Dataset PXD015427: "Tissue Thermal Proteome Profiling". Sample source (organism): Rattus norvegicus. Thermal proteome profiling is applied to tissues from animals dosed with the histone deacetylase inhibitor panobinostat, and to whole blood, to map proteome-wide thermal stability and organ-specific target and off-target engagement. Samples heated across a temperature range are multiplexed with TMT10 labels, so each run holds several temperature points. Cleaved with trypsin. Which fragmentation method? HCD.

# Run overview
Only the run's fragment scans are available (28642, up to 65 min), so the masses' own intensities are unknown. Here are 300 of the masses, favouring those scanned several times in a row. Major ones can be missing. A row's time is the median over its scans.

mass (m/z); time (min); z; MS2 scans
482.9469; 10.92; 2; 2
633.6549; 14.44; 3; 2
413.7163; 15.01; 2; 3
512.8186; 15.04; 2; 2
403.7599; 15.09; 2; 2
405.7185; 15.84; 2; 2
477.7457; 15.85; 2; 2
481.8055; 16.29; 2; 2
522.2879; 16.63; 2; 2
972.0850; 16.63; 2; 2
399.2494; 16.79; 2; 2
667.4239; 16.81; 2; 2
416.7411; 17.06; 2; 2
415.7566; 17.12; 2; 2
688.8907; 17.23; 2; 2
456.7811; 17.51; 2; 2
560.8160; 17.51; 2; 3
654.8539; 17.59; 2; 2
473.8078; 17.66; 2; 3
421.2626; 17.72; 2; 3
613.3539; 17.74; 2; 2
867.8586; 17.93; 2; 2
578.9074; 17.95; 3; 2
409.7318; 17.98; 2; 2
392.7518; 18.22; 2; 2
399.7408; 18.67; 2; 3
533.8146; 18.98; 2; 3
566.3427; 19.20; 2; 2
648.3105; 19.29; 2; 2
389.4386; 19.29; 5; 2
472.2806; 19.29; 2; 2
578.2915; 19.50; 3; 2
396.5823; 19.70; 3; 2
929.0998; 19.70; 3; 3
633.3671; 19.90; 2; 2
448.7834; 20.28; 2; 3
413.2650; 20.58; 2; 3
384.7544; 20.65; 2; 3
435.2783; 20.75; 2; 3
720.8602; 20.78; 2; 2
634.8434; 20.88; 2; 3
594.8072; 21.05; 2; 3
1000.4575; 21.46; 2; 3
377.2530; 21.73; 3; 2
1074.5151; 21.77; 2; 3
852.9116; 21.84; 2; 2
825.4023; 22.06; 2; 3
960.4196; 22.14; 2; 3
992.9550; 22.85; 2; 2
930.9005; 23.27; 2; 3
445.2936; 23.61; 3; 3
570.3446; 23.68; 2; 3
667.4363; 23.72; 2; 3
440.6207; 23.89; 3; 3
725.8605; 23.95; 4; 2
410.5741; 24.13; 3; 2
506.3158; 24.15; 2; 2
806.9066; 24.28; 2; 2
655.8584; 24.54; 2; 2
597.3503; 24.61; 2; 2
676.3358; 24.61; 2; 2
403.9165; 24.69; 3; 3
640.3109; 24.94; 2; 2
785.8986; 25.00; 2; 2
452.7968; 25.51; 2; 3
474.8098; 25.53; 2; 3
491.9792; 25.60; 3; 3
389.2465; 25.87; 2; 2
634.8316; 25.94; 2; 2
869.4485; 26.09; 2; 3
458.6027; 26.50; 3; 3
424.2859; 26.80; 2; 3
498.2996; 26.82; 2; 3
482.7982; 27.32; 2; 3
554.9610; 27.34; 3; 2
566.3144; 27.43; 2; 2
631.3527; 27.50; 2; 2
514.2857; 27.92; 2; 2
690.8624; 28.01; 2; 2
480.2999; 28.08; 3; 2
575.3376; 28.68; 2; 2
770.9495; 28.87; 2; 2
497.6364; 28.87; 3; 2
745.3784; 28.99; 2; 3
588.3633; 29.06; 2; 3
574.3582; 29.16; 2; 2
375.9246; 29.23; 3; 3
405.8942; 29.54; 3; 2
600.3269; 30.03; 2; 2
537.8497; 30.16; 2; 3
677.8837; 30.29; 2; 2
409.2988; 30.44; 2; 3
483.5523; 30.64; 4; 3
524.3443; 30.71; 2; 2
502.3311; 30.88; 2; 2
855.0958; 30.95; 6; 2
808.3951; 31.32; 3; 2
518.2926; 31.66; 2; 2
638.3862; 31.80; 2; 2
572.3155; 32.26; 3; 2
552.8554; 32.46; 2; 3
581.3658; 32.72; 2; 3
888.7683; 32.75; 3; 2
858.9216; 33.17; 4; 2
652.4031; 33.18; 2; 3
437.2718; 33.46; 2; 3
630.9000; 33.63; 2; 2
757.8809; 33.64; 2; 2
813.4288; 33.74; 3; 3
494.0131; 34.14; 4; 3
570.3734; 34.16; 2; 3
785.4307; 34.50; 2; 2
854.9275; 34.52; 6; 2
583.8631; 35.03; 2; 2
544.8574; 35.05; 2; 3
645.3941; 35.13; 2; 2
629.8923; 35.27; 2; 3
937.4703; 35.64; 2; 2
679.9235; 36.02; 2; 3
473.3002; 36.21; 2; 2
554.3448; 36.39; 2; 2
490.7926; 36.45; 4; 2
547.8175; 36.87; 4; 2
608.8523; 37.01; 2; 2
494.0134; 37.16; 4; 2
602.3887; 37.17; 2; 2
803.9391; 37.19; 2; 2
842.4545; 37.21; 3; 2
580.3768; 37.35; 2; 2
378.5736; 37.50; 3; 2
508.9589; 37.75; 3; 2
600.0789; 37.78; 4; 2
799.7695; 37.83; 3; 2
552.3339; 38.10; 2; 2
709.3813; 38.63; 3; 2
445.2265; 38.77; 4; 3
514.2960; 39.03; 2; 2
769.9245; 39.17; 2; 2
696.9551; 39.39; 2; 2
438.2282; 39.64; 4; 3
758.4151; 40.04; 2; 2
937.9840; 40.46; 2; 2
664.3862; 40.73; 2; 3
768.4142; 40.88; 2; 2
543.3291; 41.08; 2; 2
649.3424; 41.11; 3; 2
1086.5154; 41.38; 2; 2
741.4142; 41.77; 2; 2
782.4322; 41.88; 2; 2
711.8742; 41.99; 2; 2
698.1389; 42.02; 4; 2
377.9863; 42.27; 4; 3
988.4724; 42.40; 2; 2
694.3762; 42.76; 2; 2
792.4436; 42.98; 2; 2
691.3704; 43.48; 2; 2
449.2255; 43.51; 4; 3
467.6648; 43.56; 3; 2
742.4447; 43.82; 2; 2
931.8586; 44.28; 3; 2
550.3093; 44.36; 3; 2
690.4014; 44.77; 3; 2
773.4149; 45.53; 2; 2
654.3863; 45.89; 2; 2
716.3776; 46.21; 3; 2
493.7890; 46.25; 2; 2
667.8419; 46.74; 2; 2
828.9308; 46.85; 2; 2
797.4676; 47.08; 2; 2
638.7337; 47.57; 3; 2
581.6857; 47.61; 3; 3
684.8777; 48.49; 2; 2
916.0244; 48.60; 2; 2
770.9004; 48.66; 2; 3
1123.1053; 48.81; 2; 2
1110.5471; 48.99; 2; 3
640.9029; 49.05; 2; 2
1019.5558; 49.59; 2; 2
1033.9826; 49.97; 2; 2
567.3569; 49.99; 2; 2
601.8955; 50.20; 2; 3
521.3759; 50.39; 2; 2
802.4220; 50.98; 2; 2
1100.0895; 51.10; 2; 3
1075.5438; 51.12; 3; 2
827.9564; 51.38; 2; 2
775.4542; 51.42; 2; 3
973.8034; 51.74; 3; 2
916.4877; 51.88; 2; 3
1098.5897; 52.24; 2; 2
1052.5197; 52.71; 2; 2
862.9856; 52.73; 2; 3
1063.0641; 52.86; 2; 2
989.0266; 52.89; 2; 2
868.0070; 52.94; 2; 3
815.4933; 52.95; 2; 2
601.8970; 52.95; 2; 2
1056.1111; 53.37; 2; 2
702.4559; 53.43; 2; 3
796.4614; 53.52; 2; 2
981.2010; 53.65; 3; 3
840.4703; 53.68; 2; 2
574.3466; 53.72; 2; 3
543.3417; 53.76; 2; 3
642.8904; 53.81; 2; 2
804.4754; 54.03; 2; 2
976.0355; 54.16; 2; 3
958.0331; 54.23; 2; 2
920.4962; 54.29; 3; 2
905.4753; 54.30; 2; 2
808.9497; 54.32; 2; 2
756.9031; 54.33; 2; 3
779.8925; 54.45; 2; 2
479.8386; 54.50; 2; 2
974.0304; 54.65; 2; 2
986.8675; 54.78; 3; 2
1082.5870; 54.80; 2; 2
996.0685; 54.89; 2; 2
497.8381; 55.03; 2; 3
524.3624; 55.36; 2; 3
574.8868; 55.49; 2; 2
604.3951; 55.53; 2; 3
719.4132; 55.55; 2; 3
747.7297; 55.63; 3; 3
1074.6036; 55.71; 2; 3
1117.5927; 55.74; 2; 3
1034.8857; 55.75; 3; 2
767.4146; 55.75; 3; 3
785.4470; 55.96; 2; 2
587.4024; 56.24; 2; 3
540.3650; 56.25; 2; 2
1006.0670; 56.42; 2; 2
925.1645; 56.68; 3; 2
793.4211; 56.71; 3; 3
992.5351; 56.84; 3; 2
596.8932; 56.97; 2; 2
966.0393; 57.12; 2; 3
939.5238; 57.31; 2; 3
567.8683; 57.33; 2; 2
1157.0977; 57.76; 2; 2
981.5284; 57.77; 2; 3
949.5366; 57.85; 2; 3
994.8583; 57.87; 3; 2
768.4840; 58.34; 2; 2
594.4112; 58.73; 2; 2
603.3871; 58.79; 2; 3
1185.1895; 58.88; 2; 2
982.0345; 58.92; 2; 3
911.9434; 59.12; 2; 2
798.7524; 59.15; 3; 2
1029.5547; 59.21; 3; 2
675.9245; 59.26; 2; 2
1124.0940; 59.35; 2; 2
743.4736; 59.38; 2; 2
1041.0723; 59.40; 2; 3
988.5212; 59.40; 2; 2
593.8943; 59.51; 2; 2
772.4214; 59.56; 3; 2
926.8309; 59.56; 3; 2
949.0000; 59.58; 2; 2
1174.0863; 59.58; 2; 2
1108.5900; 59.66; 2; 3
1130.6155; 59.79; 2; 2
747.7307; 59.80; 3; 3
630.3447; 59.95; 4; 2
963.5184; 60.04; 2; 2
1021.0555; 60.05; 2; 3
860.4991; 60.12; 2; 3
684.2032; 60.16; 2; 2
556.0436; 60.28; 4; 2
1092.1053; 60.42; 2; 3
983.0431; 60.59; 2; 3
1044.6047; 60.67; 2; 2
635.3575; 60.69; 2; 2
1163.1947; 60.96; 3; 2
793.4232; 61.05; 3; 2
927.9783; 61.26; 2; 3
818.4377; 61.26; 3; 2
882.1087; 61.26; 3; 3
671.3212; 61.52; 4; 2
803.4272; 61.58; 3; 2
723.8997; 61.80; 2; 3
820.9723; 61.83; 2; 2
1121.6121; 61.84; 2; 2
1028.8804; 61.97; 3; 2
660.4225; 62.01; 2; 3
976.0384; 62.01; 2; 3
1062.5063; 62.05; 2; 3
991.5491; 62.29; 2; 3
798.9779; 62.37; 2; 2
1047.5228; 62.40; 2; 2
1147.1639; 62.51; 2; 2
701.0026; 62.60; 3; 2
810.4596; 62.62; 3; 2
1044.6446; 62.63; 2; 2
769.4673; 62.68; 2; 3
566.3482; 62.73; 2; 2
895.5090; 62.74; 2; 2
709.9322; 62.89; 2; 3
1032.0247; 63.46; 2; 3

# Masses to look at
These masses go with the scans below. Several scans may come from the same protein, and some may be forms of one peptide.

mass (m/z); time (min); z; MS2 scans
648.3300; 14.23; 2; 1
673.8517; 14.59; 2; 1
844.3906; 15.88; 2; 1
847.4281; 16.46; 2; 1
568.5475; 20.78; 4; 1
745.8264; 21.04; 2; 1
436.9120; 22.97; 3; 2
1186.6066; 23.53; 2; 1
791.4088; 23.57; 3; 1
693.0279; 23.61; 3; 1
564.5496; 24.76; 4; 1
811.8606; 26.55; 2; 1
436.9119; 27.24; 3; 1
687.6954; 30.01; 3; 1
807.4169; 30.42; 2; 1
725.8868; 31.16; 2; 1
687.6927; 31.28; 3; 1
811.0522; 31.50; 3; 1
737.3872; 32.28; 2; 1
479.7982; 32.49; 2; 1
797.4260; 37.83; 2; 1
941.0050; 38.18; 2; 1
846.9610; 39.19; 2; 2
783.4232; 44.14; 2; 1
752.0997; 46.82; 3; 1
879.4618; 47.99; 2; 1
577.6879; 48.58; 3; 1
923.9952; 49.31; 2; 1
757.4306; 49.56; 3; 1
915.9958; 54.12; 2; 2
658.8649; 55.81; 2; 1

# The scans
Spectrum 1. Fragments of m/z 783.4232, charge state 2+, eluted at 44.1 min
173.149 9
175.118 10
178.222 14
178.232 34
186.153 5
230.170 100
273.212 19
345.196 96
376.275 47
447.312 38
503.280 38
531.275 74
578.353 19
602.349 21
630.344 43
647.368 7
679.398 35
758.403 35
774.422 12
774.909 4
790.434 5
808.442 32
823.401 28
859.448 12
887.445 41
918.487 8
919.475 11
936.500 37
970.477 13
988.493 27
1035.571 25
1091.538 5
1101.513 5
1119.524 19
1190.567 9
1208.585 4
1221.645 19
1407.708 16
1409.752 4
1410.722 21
Sequences that fit:
* [TMT6plex]-DWVQETMAK[TMT6plex] 0.99
Annotation: 230.170 (intact tag), 345.196 (b1), 376.275 (y1), 447.312 (y2), 503.280 (a2), 531.275 (b2), 578.353 (y3), 602.349 (a3), 630.344 (b3), 679.398 (y4), 758.403 (b4), 774.422 (precursor-H2O++), 774.909 (precursor-NH3++), 790.434 (y5-H2O), 808.442 (y5), 859.448 (a5), 887.445 (b5), 918.487 (y6-H2O), 919.475 (y6-NH3), 936.500 (y6), 970.477 (b6-H2O), 988.493 (b6), 1035.571 (y7), 1091.538 (a7), 1101.513 (b7-H2O), 1119.524 (b7), 1190.567 (b8), 1221.645 (y8)

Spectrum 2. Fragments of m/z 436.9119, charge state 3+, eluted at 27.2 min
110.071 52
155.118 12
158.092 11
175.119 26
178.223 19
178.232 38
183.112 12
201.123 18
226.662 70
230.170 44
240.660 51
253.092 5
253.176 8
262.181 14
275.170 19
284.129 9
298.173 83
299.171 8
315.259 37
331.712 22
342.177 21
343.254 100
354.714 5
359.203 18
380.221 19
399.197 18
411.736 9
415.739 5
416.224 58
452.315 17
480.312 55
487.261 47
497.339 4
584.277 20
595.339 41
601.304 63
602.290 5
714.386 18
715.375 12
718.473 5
Sequences that fit:
* [TMT6plex]-LHN[Deamidated]LNAGPSR 0.99
Annotation: 110.071 (imm(H)), 158.092 (y1-NH3), 175.119 (y1), 230.170 (intact tag), 240.660 (b2++), 253.092 (internal HN[Deamidated]), 298.173 (b3++), 299.171 (internal LNA), 315.259 (a1), 342.177 (y3-NH3), 343.254 (b1), 354.714 (b4++), 359.203 (y3), 399.197 (y4-NH3), 411.736 (b5++), 416.224 (y4), 452.315 (a2), 480.312 (b2), 487.261 (y5), 584.277 (y6-NH3), 595.339 (b3), 601.304 (y6), 714.386 (y7)

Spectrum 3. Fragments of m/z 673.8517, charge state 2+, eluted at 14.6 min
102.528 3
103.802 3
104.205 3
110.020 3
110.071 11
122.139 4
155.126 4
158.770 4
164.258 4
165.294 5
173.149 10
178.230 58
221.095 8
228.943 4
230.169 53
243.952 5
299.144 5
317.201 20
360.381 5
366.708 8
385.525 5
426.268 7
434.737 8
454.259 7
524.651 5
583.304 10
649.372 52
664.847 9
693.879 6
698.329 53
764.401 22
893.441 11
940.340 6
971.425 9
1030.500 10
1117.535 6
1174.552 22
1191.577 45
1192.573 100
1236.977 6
Sequences that fit:
* [TMT6plex]-SHEDGSEK[TMT6plex] 0.99
Annotation: 110.071 (imm(H)), 230.169 (intact tag), 317.201 (b1), 426.268 (a2), 454.259 (b2), 583.304 (b3), 649.372 (y4), 664.847 (precursor-H2O++), 698.329 (b4), 764.401 (y5), 893.441 (y6), 971.425 (b7), 1030.500 (y7)

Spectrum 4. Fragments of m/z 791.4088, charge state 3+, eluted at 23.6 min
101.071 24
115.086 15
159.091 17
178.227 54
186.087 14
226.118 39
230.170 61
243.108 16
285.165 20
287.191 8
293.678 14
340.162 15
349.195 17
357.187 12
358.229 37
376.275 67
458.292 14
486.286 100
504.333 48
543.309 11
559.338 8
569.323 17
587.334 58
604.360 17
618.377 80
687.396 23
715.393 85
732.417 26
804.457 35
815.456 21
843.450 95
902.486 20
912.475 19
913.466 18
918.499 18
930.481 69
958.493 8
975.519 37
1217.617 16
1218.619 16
Sequences that fit:
* [TMT6plex]-GAQTQQSPQGGQGNWNQK[TMT6plex] 0.99
Annotation: 101.071 (imm(Q)), 159.091 (imm(W)), 186.087 (internal QG), 226.118 (internal PQ), 230.170 (intact tag), 243.108 (internal NQ), 287.191 (b1), 340.162 (internal PQGG), 358.229 (b2), 376.275 (y1), 458.292 (a3), 486.286 (b3), 504.333 (y2), 559.338 (a4), 569.323 (b4-H2O), 587.334 (b4), 618.377 (y3), 687.396 (a5), 715.393 (b5), 804.457 (y4), 815.456 (a6), 843.450 (b6), 902.486 (a7), 912.475 (b7-H2O), 918.499 (y5), 930.481 (b7), 958.493 (y6-NH3), 975.519 (y6), 1217.617 (y9), 1218.619 (y9 M+1)

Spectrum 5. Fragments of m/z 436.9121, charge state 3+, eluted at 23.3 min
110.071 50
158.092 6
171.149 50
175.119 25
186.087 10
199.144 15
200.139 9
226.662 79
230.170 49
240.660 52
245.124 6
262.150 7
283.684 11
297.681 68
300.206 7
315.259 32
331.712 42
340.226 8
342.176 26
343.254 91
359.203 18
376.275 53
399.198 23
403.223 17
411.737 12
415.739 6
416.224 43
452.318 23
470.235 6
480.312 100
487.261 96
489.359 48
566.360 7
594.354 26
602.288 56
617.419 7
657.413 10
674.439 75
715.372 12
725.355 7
The same precursor as scan 2, but 4 min earlier. A modification may sit on another residue here, which would move the fragments between the two sites. Recurring here: that scan's b1, b2, b2++, b5++, y1, y3, y4 and y5.
Sequences that fit:
* [TMT6plex]-LHNLN[Deamidated]AGPSR 0.99
Annotation: 110.071 (imm(H)), 158.092 (y1-NH3), 175.119 (y1), 230.170 (intact tag), 240.660 (b2++), 245.124 (y2-NH3), 262.150 (y2), 297.681 (b3++), 315.259 (a1), 342.176 (y3-NH3), 343.254 (b1), 359.203 (y3), 399.198 (y4-NH3), 403.223 (b5-NH3++), 411.737 (b5++), 416.224 (y4), 452.318 (a2), 470.235 (y5-NH3), 480.312 (b2), 487.261 (y5), 566.360 (a3), 594.354 (b3), 602.288 (y6), 715.372 (y7)

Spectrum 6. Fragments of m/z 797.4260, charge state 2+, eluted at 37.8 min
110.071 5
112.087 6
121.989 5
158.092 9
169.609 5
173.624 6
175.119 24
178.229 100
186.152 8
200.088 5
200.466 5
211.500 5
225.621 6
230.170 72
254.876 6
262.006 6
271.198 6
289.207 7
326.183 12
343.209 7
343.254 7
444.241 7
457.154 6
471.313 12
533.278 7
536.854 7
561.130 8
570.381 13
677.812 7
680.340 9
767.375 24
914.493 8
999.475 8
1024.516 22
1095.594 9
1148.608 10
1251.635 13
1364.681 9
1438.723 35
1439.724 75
Sequences that fit:
* [TMT6plex]-SESFSISGVQPAR 0.99
Annotation: 112.087 (imm(R-NH3)), 158.092 (y1-NH3), 175.119 (y1), 230.170 (intact tag), 289.207 (a1), 326.183 (y3-NH3), 343.209 (y3), 533.278 (b3), 680.340 (b4), 767.375 (b5), 914.493 (y9), 1024.516 (b8), 1148.608 (y11), 1251.635 (b10)

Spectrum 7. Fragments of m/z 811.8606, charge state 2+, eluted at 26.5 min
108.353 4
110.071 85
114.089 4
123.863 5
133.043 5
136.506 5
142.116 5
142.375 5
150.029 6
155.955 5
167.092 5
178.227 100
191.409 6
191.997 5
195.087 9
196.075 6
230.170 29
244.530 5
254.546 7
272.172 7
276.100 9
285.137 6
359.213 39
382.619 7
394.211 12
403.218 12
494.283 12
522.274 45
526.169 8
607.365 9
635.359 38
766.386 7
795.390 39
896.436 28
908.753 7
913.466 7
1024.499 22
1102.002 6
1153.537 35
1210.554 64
Sequences that fit:
* [TMT6plex]-EYIC[Carbamidomethyl]TQEGHC[Carbamidomethyl]P 0.99
Annotation: 110.071 (imm(H)), 133.043 (imm(C(cam))), 167.092 (internal GH-CO), 195.087 (internal GH), 230.170 (intact tag), 276.100 (y2), 359.213 (b1), 494.283 (a2), 522.274 (b2), 607.365 (a3), 635.359 (b3), 795.390 (b4), 896.436 (b5), 1024.499 (b6), 1153.537 (b7), 1210.554 (b8)

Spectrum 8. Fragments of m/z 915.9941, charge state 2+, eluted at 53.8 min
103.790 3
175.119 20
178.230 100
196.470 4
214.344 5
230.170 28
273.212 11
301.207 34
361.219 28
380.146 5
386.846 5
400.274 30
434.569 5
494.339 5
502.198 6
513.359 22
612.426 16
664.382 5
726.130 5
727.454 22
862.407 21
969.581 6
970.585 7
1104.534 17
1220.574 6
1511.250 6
Sequences that fit:
* [TMT6plex]-AVLVDLEPGTMDSVR 0.99
Annotation: 175.119 (y1), 230.170 (intact tag), 273.212 (a1), 301.207 (b1), 361.219 (y3), 400.274 (b2), 502.198 (internal PGTMD), 513.359 (b3), 612.426 (b4), 727.454 (b5), 862.407 (y8), 969.581 (b7), 970.585 (b7 M+1), 1104.534 (y10)

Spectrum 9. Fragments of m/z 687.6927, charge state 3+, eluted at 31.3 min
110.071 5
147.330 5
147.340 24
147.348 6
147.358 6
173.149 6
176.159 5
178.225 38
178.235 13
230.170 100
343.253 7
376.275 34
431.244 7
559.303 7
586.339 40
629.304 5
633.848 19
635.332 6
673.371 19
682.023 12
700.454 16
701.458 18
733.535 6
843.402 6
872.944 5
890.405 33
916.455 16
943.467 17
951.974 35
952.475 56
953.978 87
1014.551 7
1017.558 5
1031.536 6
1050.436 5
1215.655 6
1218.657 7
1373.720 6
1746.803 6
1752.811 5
Sequences that fit:
* [TMT6plex]-SNQESDC[Carbamidomethyl]MFK[TMT6plex]K[TMT6plex] 0.99
Annotation: 230.170 (intact tag), 376.275 (y1), 431.244 (b2), 559.303 (b3), 586.339 (y5++), 635.332 (y6-NH3++), 682.023 (precursor-NH3+++), 733.535 (y2), 843.402 (b10++), 872.944 (y10++), 890.405 (b6), 1050.436 (b7), 1373.720 (y7)

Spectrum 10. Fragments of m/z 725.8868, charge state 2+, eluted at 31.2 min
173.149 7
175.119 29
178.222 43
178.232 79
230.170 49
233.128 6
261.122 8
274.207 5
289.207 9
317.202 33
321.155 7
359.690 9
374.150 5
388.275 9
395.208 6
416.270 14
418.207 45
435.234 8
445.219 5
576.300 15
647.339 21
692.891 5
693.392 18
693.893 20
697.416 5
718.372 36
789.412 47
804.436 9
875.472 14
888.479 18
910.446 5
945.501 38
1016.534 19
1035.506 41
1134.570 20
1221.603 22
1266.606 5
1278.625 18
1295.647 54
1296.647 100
Sequences that fit:
* [TMT6plex]-SVC[Carbamidomethyl]AAAVGAPYR 0.99
Annotation: 175.119 (y1), 230.170 (intact tag), 233.128 (internal PY-CO), 261.122 (internal PY), 289.207 (a1), 317.202 (b1), 321.155 (y2-NH3), 374.150 (internal C[Carbamidomethyl]AAA), 388.275 (a2), 416.270 (b2), 418.207 (y3-NH3), 435.234 (y3), 576.300 (b3), 647.339 (b4), 718.372 (b5), 789.412 (b6), 804.436 (y8), 875.472 (y9), 888.479 (b7), 945.501 (b8), 1016.534 (b9), 1035.506 (y10), 1134.570 (y11)

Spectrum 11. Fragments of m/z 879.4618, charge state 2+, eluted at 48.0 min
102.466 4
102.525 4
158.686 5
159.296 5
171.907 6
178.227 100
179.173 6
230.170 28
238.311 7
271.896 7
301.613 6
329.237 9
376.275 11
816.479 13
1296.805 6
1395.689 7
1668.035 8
Sequences that fit: no reliable match

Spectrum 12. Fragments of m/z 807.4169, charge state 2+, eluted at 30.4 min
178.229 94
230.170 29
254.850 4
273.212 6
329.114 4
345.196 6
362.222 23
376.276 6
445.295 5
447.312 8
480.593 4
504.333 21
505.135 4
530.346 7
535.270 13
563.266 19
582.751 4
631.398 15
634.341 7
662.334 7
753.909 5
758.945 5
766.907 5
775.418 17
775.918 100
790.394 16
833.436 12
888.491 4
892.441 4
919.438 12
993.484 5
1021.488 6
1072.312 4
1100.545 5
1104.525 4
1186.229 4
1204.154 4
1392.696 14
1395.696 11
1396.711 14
Compared with scan 1, the neutral mass is about 47.99 Da heavier. The peaks in common include scan 1's b1, y1 and y2.
Sequences that fit:
* [TMT6plex]-DW[Dioxidation]VQETM[Oxidation]AK[TMT6plex] 0.90
Annotation: 230.170 (intact tag), 345.196 (b1), 376.276 (y1), 447.312 (y2), 530.346 (y3-CH4SO), 535.270 (a2), 563.266 (b2), 631.398 (y4-CH4SO), 634.341 (a3), 662.334 (b3), 775.418 (precursor-CH4SO++), 790.394 (b4), 919.438 (b5)

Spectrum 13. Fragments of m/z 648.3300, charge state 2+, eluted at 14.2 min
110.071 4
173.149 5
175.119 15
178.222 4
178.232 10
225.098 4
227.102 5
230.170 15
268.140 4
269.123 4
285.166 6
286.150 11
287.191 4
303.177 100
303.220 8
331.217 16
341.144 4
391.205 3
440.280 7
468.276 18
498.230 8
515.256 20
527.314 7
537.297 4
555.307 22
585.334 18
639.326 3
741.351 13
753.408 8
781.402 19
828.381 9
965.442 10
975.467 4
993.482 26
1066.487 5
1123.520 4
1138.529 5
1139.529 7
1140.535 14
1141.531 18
Sequences that fit:
* [TMT6plex]-THSPEPDQR 0.99
Annotation: 110.071 (imm(H)), 175.119 (y1), 225.098 (internal HS), 227.102 (internal PE), 230.170 (intact tag), 285.166 (y2-H2O), 286.150 (y2-NH3), 303.177 (y2), 303.220 (a1), 331.217 (b1), 341.144 (internal PDQ), 391.205 (b5++), 440.280 (a2), 468.276 (b2), 498.230 (y4-NH3), 515.256 (y4), 527.314 (a3), 537.297 (b3-H2O), 555.307 (b3), 639.326 (precursor-H2O++), 741.351 (y6), 753.408 (a5), 781.402 (b5), 828.381 (y7), 965.442 (y8), 975.467 (b7-H2O), 993.482 (b7)

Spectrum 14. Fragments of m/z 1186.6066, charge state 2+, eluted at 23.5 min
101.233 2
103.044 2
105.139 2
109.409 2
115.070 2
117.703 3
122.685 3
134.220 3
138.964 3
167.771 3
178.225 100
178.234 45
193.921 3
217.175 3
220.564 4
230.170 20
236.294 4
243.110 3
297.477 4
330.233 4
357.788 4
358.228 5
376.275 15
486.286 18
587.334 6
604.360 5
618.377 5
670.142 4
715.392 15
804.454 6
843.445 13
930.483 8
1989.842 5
Same neutral mass as scan 4, at another charge and at about the same time. The peaks in common include scan 4's b3, b4, b5, b6, b7, y1, y3 and y4.
Sequences that fit:
* [TMT6plex]-GAQTQQSPQGGQGNWNQK[TMT6plex] 0.99
Annotation: 230.170 (intact tag), 243.110 (internal QGG), 330.233 (a2), 358.228 (b2), 376.275 (y1), 486.286 (b3), 587.334 (b4), 618.377 (y3), 715.392 (b5), 804.454 (y4), 843.445 (b6), 930.483 (b7)

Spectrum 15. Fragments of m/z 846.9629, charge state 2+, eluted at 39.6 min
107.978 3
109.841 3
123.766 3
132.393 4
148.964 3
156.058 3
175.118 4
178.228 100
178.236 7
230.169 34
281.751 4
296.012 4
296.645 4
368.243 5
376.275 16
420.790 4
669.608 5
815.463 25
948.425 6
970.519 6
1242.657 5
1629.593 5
Sequences that fit: no reliable match

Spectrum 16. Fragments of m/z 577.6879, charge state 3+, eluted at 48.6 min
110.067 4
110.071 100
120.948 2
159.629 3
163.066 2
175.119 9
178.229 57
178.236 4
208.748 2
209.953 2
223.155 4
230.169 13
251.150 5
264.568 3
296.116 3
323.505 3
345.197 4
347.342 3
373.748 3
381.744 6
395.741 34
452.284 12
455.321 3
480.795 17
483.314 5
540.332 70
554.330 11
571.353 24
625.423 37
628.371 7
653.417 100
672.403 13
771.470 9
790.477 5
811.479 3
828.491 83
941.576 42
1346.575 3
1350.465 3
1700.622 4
Sequences that fit:
* [TMT6plex]-GPVGLHLGVTPSVLR 0.99
Annotation: 110.071 (imm(H)), 175.119 (y1), 223.155 (internal LH-CO), 230.169 (intact tag), 251.150 (internal LH), 395.741 (b6++), 452.284 (b7++), 455.321 (a3), 480.795 (b8++), 483.314 (b3), 540.332 (b4), 554.330 (y5-NH3), 571.353 (y5), 625.423 (a5), 653.417 (b5), 672.403 (y6), 771.470 (y7), 790.477 (b6), 828.491 (y8), 941.576 (y9)

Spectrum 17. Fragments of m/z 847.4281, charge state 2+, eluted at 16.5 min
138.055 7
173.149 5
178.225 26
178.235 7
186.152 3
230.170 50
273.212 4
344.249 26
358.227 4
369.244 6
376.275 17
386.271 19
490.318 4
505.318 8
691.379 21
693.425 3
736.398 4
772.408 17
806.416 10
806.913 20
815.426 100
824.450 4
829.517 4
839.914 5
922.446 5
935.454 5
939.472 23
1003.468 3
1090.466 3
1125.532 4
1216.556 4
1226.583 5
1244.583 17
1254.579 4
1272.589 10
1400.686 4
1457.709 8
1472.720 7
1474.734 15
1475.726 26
Sequences that fit:
* [TMT6plex]-RPM[Oxidation]EEDGEEK[TMT6plex] 0.99
Annotation: 230.170 (intact tag), 376.275 (y1), 386.271 (b1), 505.318 (y2), 691.379 (y4), 806.416 (y5), 815.426 (precursor-CH4SO++), 824.450 (b5-CH4SO), 935.454 (y6), 939.472 (b6-CH4SO), 1003.468 (b6), 1125.532 (b8-CH4SO), 1244.583 (y9-CH4SO), 1254.579 (b9-CH4SO)

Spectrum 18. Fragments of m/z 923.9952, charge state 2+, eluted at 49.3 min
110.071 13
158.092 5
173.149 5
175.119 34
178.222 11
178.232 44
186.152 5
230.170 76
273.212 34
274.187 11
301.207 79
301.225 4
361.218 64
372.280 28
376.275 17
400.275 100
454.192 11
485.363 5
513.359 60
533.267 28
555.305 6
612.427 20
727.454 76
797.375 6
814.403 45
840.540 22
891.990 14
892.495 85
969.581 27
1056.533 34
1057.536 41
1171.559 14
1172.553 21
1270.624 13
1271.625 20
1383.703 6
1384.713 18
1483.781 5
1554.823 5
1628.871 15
Compared with scan 8, the neutral mass is about 16.00 Da heavier. Shared peaks include that scan's b1, b2, b3, b4, b5, b7, y1 and y3.
Sequences that fit:
* [TMT6plex]-AVLVDLEPGTM[Oxidation]DSVR 0.99
Annotation: 158.092 (y1-NH3), 175.119 (y1), 230.170 (intact tag), 273.212 (a1), 274.187 (y2), 301.207 (b1), 361.218 (y3), 372.280 (a2), 400.275 (b2), 485.363 (a3), 513.359 (b3), 612.427 (b4), 727.454 (b5), 814.403 (y8-CH4SO), 840.540 (b6), 891.990 (precursor-CH4SO++), 969.581 (b7), 1056.533 (y10-CH4SO), 1057.536 (y10-CH4SO M+1), 1171.559 (y11-CH4SO), 1270.624 (y12-CH4SO), 1271.625 (y12-CH4SO M+1), 1383.703 (y13-CH4SO)

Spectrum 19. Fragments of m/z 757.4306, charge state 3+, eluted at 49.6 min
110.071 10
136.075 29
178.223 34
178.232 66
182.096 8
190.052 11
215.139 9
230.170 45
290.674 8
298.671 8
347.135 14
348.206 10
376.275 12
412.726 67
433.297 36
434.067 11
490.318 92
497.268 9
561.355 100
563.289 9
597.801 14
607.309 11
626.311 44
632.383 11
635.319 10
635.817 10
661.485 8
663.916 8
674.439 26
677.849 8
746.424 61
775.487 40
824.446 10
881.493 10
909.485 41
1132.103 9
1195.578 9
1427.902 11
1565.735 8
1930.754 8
Sequences that fit:
* [TMT6plex]-NH[Oxidation]VVEVSDSGLITIAGGK[TMT6plex] 0.75
Annotation: 110.071 (imm(H)), 215.139 (internal IT), 230.170 (intact tag), 298.671 (b3++), 348.206 (b4++), 376.275 (y1), 412.726 (b5++), 433.297 (y2), 490.318 (y3), 497.268 (b2), 561.355 (y4), 563.289 (b8++), 597.801 (b9-H2O++), 626.311 (b10-H2O++), 635.319 (b10++), 635.817 (b10++ M+1), 674.439 (y5), 775.487 (y6), 824.446 (b5), 1195.578 (b9-NH3)

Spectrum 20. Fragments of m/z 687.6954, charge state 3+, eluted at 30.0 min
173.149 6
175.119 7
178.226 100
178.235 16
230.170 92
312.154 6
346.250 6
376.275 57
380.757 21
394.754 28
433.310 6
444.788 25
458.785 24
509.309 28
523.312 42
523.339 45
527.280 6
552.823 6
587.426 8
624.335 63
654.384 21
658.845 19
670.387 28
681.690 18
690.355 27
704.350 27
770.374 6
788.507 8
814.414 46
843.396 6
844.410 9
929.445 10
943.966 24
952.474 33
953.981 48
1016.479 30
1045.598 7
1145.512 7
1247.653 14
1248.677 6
Sequences that fit:
* [TMT6plex]-K[TMT6plex]SNQESDC[Carbamidomethyl]MFK[TMT6plex] 0.99
Annotation: 230.170 (intact tag), 376.275 (y1), 394.754 (b3++), 458.785 (b4++), 523.312 (b5++), 523.339 (y2), 587.426 (b1), 624.335 (b7++), 654.384 (y3), 681.690 (precursor-H2O+++), 704.350 (b8++), 788.507 (b3), 814.414 (y4), 843.396 (b10++), 929.445 (y5), 1016.479 (y6), 1045.598 (b5), 1145.512 (y7), 1247.653 (b7)

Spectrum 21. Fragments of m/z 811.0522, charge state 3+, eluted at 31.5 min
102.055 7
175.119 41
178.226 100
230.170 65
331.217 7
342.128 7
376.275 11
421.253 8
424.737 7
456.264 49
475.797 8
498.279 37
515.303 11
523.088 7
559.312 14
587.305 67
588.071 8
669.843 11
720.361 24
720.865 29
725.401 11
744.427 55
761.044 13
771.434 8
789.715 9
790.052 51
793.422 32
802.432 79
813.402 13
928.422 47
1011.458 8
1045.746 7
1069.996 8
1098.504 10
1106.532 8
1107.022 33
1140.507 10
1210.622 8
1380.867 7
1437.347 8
Sequences that fit:
* [TMT6plex]-PEMPEDM[Oxidation]EQEEVNIPSRR 0.90
Annotation: 102.055 (imm(E)), 175.119 (y1), 230.170 (intact tag), 331.217 (y2), 342.128 (internal PED), 421.253 (y7++), 456.264 (b2), 498.279 (y4-NH3), 515.303 (y4), 559.312 (a3), 587.305 (b3), 669.843 (y11-H2O++), 725.401 (y6-NH3), 789.715 (precursor-CH4SO+++), 813.402 (b5), 928.422 (b6), 1011.458 (b7-CH4SO), 1140.507 (b8-CH4SO), 1210.622 (y10-NH3)

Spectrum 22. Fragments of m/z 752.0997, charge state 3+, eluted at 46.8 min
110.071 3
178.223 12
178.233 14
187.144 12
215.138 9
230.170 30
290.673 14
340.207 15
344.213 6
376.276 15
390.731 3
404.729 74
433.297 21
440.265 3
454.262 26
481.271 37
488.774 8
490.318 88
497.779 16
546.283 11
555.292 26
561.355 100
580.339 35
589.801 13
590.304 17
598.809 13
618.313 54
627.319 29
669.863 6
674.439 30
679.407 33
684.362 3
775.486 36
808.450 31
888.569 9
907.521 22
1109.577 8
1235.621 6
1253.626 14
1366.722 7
Sequences that fit:
* [TMT6plex]-NHVVEVSDSGLITIAGGK[TMT6plex] 0.99
Annotation: 110.071 (imm(H)), 187.144 (internal IT-CO), 215.138 (internal IT), 230.170 (intact tag), 290.673 (b3++), 340.207 (b4++), 344.213 (b1), 376.276 (y1), 404.729 (b5++), 433.297 (y2), 454.262 (b6++), 481.271 (b2), 488.774 (b7-H2O++), 490.318 (y3), 497.779 (b7++), 546.283 (b8-H2O++), 555.292 (b8++), 561.355 (y4), 580.339 (b3), 589.801 (b9-H2O++), 590.304 (b9-H2O++ M+1), 598.809 (b9++), 618.313 (b10-H2O++), 627.319 (b10++), 674.439 (y5), 679.407 (b4), 775.486 (y6), 808.450 (b5), 888.569 (y7), 907.521 (b6), 1109.577 (b8), 1235.621 (b10-H2O), 1253.626 (b10), 1366.722 (b11)

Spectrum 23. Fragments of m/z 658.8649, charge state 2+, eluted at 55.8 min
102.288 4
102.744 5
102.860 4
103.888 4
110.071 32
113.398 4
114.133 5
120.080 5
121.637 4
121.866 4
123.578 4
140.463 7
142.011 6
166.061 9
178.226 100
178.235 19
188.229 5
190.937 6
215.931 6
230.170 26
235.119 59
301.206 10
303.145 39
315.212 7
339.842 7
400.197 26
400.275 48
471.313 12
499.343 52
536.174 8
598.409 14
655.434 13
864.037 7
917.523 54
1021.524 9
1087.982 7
Sequences that fit:
* [TMT6plex]-AVVVGFDPHF 0.99
Annotation: 110.071 (imm(H)), 120.080 (imm(F)), 230.170 (intact tag), 235.119 (internal PH), 301.206 (b1), 303.145 (y2), 400.197 (y3), 400.275 (b2), 499.343 (b3), 598.409 (b4), 655.434 (b5), 917.523 (b7)

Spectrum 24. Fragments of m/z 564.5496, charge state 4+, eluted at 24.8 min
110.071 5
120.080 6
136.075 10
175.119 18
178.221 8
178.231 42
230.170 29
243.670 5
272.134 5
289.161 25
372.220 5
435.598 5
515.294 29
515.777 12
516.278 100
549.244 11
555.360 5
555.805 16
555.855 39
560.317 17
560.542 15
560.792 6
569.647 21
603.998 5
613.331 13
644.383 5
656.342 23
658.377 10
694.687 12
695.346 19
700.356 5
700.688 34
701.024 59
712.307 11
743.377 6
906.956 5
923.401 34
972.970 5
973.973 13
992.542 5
Sequences that fit:
* [TMT6plex]-RQQEGFK[TMT6plex]PNYMENR 0.90
Annotation: 120.080 (imm(F)), 136.075 (imm(Y)), 175.119 (y1), 230.170 (intact tag), 272.134 (y2-NH3), 289.161 (y2), 515.294 (b9+++), 549.244 (y4), 569.647 (b10+++), 613.331 (b11+++), 656.342 (b12+++), 658.377 (b7-NH3++), 712.307 (y5), 923.401 (y7)

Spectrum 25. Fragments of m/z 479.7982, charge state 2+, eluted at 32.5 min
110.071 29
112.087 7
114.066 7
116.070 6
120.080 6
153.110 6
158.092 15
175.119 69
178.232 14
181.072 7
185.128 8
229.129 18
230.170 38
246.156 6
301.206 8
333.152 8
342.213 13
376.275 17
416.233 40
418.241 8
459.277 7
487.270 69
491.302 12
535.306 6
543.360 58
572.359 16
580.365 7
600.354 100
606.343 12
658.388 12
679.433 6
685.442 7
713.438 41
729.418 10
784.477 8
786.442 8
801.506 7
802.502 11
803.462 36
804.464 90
Sequences that fit:
* [TMT6plex]-ADAILAR 0.95
Annotation: 112.087 (imm(R-NH3)), 158.092 (y1-NH3), 175.119 (y1), 185.128 (internal AI), 229.129 (y2-NH3), 230.170 (intact tag), 246.156 (y2), 301.206 (b1), 342.213 (y3-NH3), 416.233 (b2), 459.277 (a3), 487.270 (b3), 543.360 (y5), 572.359 (a4), 600.354 (b4), 658.388 (y6), 685.442 (a5), 713.438 (b5), 784.477 (b6)

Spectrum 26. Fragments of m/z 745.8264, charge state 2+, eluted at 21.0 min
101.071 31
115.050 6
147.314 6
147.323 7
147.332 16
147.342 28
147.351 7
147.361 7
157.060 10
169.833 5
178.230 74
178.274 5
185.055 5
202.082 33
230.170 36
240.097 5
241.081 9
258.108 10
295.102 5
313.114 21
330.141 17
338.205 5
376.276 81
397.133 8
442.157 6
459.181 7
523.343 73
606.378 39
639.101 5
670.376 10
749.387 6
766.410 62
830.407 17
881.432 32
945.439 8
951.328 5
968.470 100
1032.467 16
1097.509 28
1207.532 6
Sequences that fit:
* SNQESDC[Carbamidomethyl]M[Oxidation]FK[TMT6plex] 0.99
Annotation: 101.071 (imm(Q)), 185.055 (b2-NH3), 202.082 (b2), 230.170 (intact tag), 313.114 (b3-NH3), 330.141 (b3), 376.276 (y1), 442.157 (b4-NH3), 459.181 (b4), 523.343 (y2), 606.378 (y3-CH4SO), 670.376 (y3), 766.410 (y4-CH4SO), 830.407 (y4), 881.432 (y5-CH4SO), 945.439 (y5), 968.470 (y6-CH4SO), 1032.467 (y6), 1097.509 (y7-CH4SO)

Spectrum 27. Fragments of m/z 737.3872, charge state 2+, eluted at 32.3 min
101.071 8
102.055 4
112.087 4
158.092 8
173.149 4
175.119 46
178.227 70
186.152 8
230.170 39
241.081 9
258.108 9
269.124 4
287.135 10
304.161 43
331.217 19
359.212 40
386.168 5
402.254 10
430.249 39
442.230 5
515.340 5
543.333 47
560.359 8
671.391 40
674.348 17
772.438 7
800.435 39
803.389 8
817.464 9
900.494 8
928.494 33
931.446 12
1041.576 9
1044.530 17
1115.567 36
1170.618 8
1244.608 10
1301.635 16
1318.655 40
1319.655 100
Sequences that fit:
* [TMT6plex]-EALQEQLEER 0.90
Annotation: 101.071 (imm(Q)), 102.055 (imm(E)), 112.087 (imm(R-NH3)), 158.092 (y1-NH3), 175.119 (y1), 230.170 (intact tag), 258.108 (internal QE), 287.135 (y2-NH3), 304.161 (y2), 331.217 (a1), 359.212 (b1), 386.168 (internal QEQ), 402.254 (a2), 430.249 (b2), 442.230 (internal ALQE), 515.340 (a3), 543.333 (b3), 671.391 (b4), 674.348 (y5), 772.438 (a5), 800.435 (b5), 803.389 (y6), 900.494 (a6), 928.494 (b6), 931.446 (y7), 1041.576 (b7), 1044.530 (y8), 1115.567 (y9), 1170.618 (b8)

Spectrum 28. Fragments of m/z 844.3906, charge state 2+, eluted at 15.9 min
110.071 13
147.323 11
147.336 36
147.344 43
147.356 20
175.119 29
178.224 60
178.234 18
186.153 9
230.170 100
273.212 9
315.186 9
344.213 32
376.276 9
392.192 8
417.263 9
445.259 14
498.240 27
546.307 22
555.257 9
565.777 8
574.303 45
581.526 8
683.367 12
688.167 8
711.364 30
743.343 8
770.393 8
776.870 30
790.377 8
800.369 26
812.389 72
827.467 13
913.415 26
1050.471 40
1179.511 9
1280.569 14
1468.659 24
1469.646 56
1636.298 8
Sequences that fit:
* [TMT6plex]-NTEHSM[Oxidation]NYQYR 0.99
Annotation: 110.071 (imm(H)), 175.119 (y1), 230.170 (intact tag), 344.213 (b1), 417.263 (a2), 445.259 (b2), 546.307 (a3), 574.303 (b3), 683.367 (a4), 711.364 (b4), 743.343 (y5), 812.389 (precursor-CH4SO++), 913.415 (y7-CH4SO), 1050.471 (y8-CH4SO), 1179.511 (y9-CH4SO), 1280.569 (y10-CH4SO)

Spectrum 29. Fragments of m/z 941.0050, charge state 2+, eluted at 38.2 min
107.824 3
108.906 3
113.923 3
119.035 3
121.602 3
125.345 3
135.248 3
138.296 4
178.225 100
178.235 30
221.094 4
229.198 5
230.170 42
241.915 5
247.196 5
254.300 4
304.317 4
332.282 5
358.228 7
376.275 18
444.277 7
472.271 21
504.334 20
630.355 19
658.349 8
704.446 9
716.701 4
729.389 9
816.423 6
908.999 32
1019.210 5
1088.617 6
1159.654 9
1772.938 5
Sequences that fit:
* [TMT6plex]-QNWASM[Oxidation]VDTVQK[TMT6plex] 0.99
Annotation: 230.170 (intact tag), 358.228 (b1), 376.275 (y1), 444.277 (a2), 472.271 (b2), 504.334 (y2), 630.355 (a3), 658.349 (b3), 704.446 (y4), 729.389 (b4), 816.423 (b5), 908.999 (precursor-CH4SO++), 1088.617 (y8-CH4SO), 1159.654 (y9-CH4SO)

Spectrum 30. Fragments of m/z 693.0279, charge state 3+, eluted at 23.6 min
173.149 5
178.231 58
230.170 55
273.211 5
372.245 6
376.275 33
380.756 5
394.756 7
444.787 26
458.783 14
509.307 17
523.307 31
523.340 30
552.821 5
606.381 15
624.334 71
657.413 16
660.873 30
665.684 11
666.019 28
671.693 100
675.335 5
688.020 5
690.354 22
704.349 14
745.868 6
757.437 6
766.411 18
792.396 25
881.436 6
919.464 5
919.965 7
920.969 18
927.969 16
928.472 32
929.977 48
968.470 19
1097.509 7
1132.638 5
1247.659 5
Against scan 20, the neutral mass is about 16.00 Da heavier. The peaks in common include scan 20's b3++, b4++, b5++, b7, b7++, b8++, y1 and y2.
Sequences that fit:
* [TMT6plex]-K[TMT6plex]SNQESDC[Carbamidomethyl]M[Oxidation]FK[TMT6plex] 0.99
Annotation: 230.170 (intact tag), 376.275 (y1), 394.756 (b3++), 458.783 (b4++), 523.307 (b5++), 523.340 (y2), 606.381 (y3-CH4SO), 624.334 (b7++), 671.693 (precursor-CH4SO+++), 704.349 (b8++), 766.411 (y4-CH4SO), 881.436 (y5-CH4SO), 968.470 (y6-CH4SO), 1097.509 (y7-CH4SO), 1132.638 (b6), 1247.659 (b7)

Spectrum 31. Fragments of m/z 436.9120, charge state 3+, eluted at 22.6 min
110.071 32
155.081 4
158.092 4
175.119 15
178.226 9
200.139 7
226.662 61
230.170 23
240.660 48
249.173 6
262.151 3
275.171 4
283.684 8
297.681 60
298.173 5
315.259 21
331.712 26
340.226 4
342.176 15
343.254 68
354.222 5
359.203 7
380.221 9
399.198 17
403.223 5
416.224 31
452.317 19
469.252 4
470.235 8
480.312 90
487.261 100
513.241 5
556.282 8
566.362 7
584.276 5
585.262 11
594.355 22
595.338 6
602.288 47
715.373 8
The same precursor as scan 2, but 5 min earlier. A modification may sit on another residue here, which would move the fragments between the two sites. Shared peaks include scan 2's b1, b2, b2++, y1, y3, y4 and y5.
Sequences that fit:
* [TMT6plex]-LHNLN[Deamidated]AGPSR 0.99
Annotation: 110.071 (imm(H)), 155.081 (internal GP), 158.092 (y1-NH3), 175.119 (y1), 230.170 (intact tag), 240.660 (b2++), 262.151 (y2), 297.681 (b3++), 315.259 (a1), 342.176 (y3-NH3), 343.254 (b1), 354.222 (b4++), 359.203 (y3), 399.198 (y4-NH3), 403.223 (b5-NH3++), 416.224 (y4), 452.317 (a2), 469.252 (y5-H2O), 470.235 (y5-NH3), 480.312 (b2), 487.261 (y5), 566.362 (a3), 584.276 (y6-H2O), 585.262 (y6-NH3), 594.355 (b3), 602.288 (y6), 715.373 (y7)

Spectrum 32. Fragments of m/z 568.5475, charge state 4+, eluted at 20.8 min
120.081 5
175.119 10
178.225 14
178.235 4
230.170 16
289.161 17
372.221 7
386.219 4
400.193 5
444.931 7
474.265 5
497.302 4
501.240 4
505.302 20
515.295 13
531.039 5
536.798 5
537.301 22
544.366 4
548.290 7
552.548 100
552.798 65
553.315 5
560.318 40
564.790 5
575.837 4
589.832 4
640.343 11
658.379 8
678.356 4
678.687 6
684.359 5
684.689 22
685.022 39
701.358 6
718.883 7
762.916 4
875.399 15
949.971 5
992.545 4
Against scan 24, this peptide measures about 15.99 Da heavier. The peaks in common include scan 24's b9+++, y1 and y2.
Sequences that fit:
* [TMT6plex]-RQQEGFK[TMT6plex]PNYM[Oxidation]ENR 0.90
Annotation: 120.081 (imm(F)), 175.119 (y1), 230.170 (intact tag), 289.161 (y2), 386.219 (b4++), 400.193 (y3-H2O), 444.931 (b7+++), 497.302 (b2-NH3), 501.240 (y4-CH4SO), 515.295 (b9+++), 552.548 (precursor-CH4SO++++), 552.798 (precursor-CH4SO++++ M+1), 658.379 (b7-NH3++), 875.399 (y7-CH4SO)

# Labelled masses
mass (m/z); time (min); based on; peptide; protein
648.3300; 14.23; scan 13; [TMT6plex]-THSPEPDQR; Tpp1
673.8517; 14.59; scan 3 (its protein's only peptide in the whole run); [TMT6plex]-SHEDGSEK[TMT6plex]; Parg (rests on one peptide)
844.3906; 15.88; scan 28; [TMT6plex]-NTEHSM[Oxidation]NYQYR; Ilf3
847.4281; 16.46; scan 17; [TMT6plex]-RPM[Oxidation]EEDGEEK[TMT6plex]; Ilf3
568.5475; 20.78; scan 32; [TMT6plex]-RQQEGFK[TMT6plex]PNYM[Oxidation]ENR; Pspc1
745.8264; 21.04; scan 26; SNQESDC[Carbamidomethyl]M[Oxidation]FK[TMT6plex]; Pgp
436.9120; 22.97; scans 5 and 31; [TMT6plex]-LHNLN[Deamidated]AGPSR; Gpd2
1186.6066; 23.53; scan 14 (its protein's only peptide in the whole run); [TMT6plex]-GAQTQQSPQGGQGNWNQK[TMT6plex]; Smcp (rests on one peptide)
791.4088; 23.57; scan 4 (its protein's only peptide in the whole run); [TMT6plex]-GAQTQQSPQGGQGNWNQK[TMT6plex]; Smcp (rests on one peptide)
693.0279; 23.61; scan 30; [TMT6plex]-K[TMT6plex]SNQESDC[Carbamidomethyl]M[Oxidation]FK[TMT6plex]; Pgp
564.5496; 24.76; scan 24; [TMT6plex]-RQQEGFK[TMT6plex]PNYMENR; Pspc1
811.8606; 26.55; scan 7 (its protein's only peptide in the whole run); [TMT6plex]-EYIC[Carbamidomethyl]TQEGHC[Carbamidomethyl]P; Clec2m (rests on one peptide)
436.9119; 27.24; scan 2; [TMT6plex]-LHN[Deamidated]LNAGPSR; Gpd2
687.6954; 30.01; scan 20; [TMT6plex]-K[TMT6plex]SNQESDC[Carbamidomethyl]MFK[TMT6plex]; Pgp
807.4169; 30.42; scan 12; [TMT6plex]-DW[Dioxidation]VQETM[Oxidation]AK[TMT6plex]; Hp
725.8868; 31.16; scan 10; [TMT6plex]-SVC[Carbamidomethyl]AAAVGAPYR; Golga4
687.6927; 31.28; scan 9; [TMT6plex]-SNQESDC[Carbamidomethyl]MFK[TMT6plex]K[TMT6plex]; Pgp
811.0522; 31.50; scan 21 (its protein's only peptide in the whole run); [TMT6plex]-PEMPEDM[Oxidation]EQEEVNIPSRR; Methionine adenosyltransferase 2 subunit beta (A6HDK3) (rests on one peptide)
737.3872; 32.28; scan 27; [TMT6plex]-EALQEQLEER; Golga4
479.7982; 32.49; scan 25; [TMT6plex]-ADAILAR; Golga4
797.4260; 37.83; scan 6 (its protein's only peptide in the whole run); [TMT6plex]-SESFSISGVQPAR; Tnik (rests on one peptide)
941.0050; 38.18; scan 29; [TMT6plex]-QNWASM[Oxidation]VDTVQK[TMT6plex]; Golga4
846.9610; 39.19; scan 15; unassigned; -
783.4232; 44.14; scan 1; [TMT6plex]-DWVQETMAK[TMT6plex]; Hp
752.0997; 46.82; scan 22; [TMT6plex]-NHVVEVSDSGLITIAGGK[TMT6plex]; Gpd2
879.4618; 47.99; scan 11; unassigned; -
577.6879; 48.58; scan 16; [TMT6plex]-GPVGLHLGVTPSVLR; Tpp1
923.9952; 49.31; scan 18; [TMT6plex]-AVLVDLEPGTM[Oxidation]DSVR; Tubb4b
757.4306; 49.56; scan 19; [TMT6plex]-NH[Oxidation]VVEVSDSGLITIAGGK[TMT6plex] (uncertain); Gpd2, if the peptide is right
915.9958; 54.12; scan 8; [TMT6plex]-AVLVDLEPGTMDSVR; Tubb4b
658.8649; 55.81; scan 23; [TMT6plex]-AVVVGFDPHF; Pgp

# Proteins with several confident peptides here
- Scans 2, 5, 22 and 31: 2 peptides of Glycerol-3-phosphate dehydrogenase, mitochondrial (Gpd2, P35571). These scans cover residues 419-436 and 454-463 of its 727 residues. Scan 19 may belong here too.
- Scans 9, 20, 23, 26 and 30: 4 peptides of Glycerol-3-phosphate phosphatase (Pgp, D3ZDK7). These scans cover residues 167-176 and 290-301 of its 321 residues.
- Scans 10, 25, 27 and 29: 4 peptides of Golgin subfamily A member 4 (Golga4, Q5U4E6). These scans cover residues 364-373, 1284-1290, 1860-1871 and 2177-2188 of its 2259 residues.
- Scans 13 and 16: 2 peptides of Tripeptidyl-peptidase 1 (Tpp1, Q9EQV6). These scans cover residues 20-28 and 192-206 of its 563 residues.
- Scans 17 and 28: 2 peptides of Interleukin enhancer-binding factor 3 (Ilf3, Q9JIL3). These scans cover residues 372-381 and 887-897 of its 897 residues.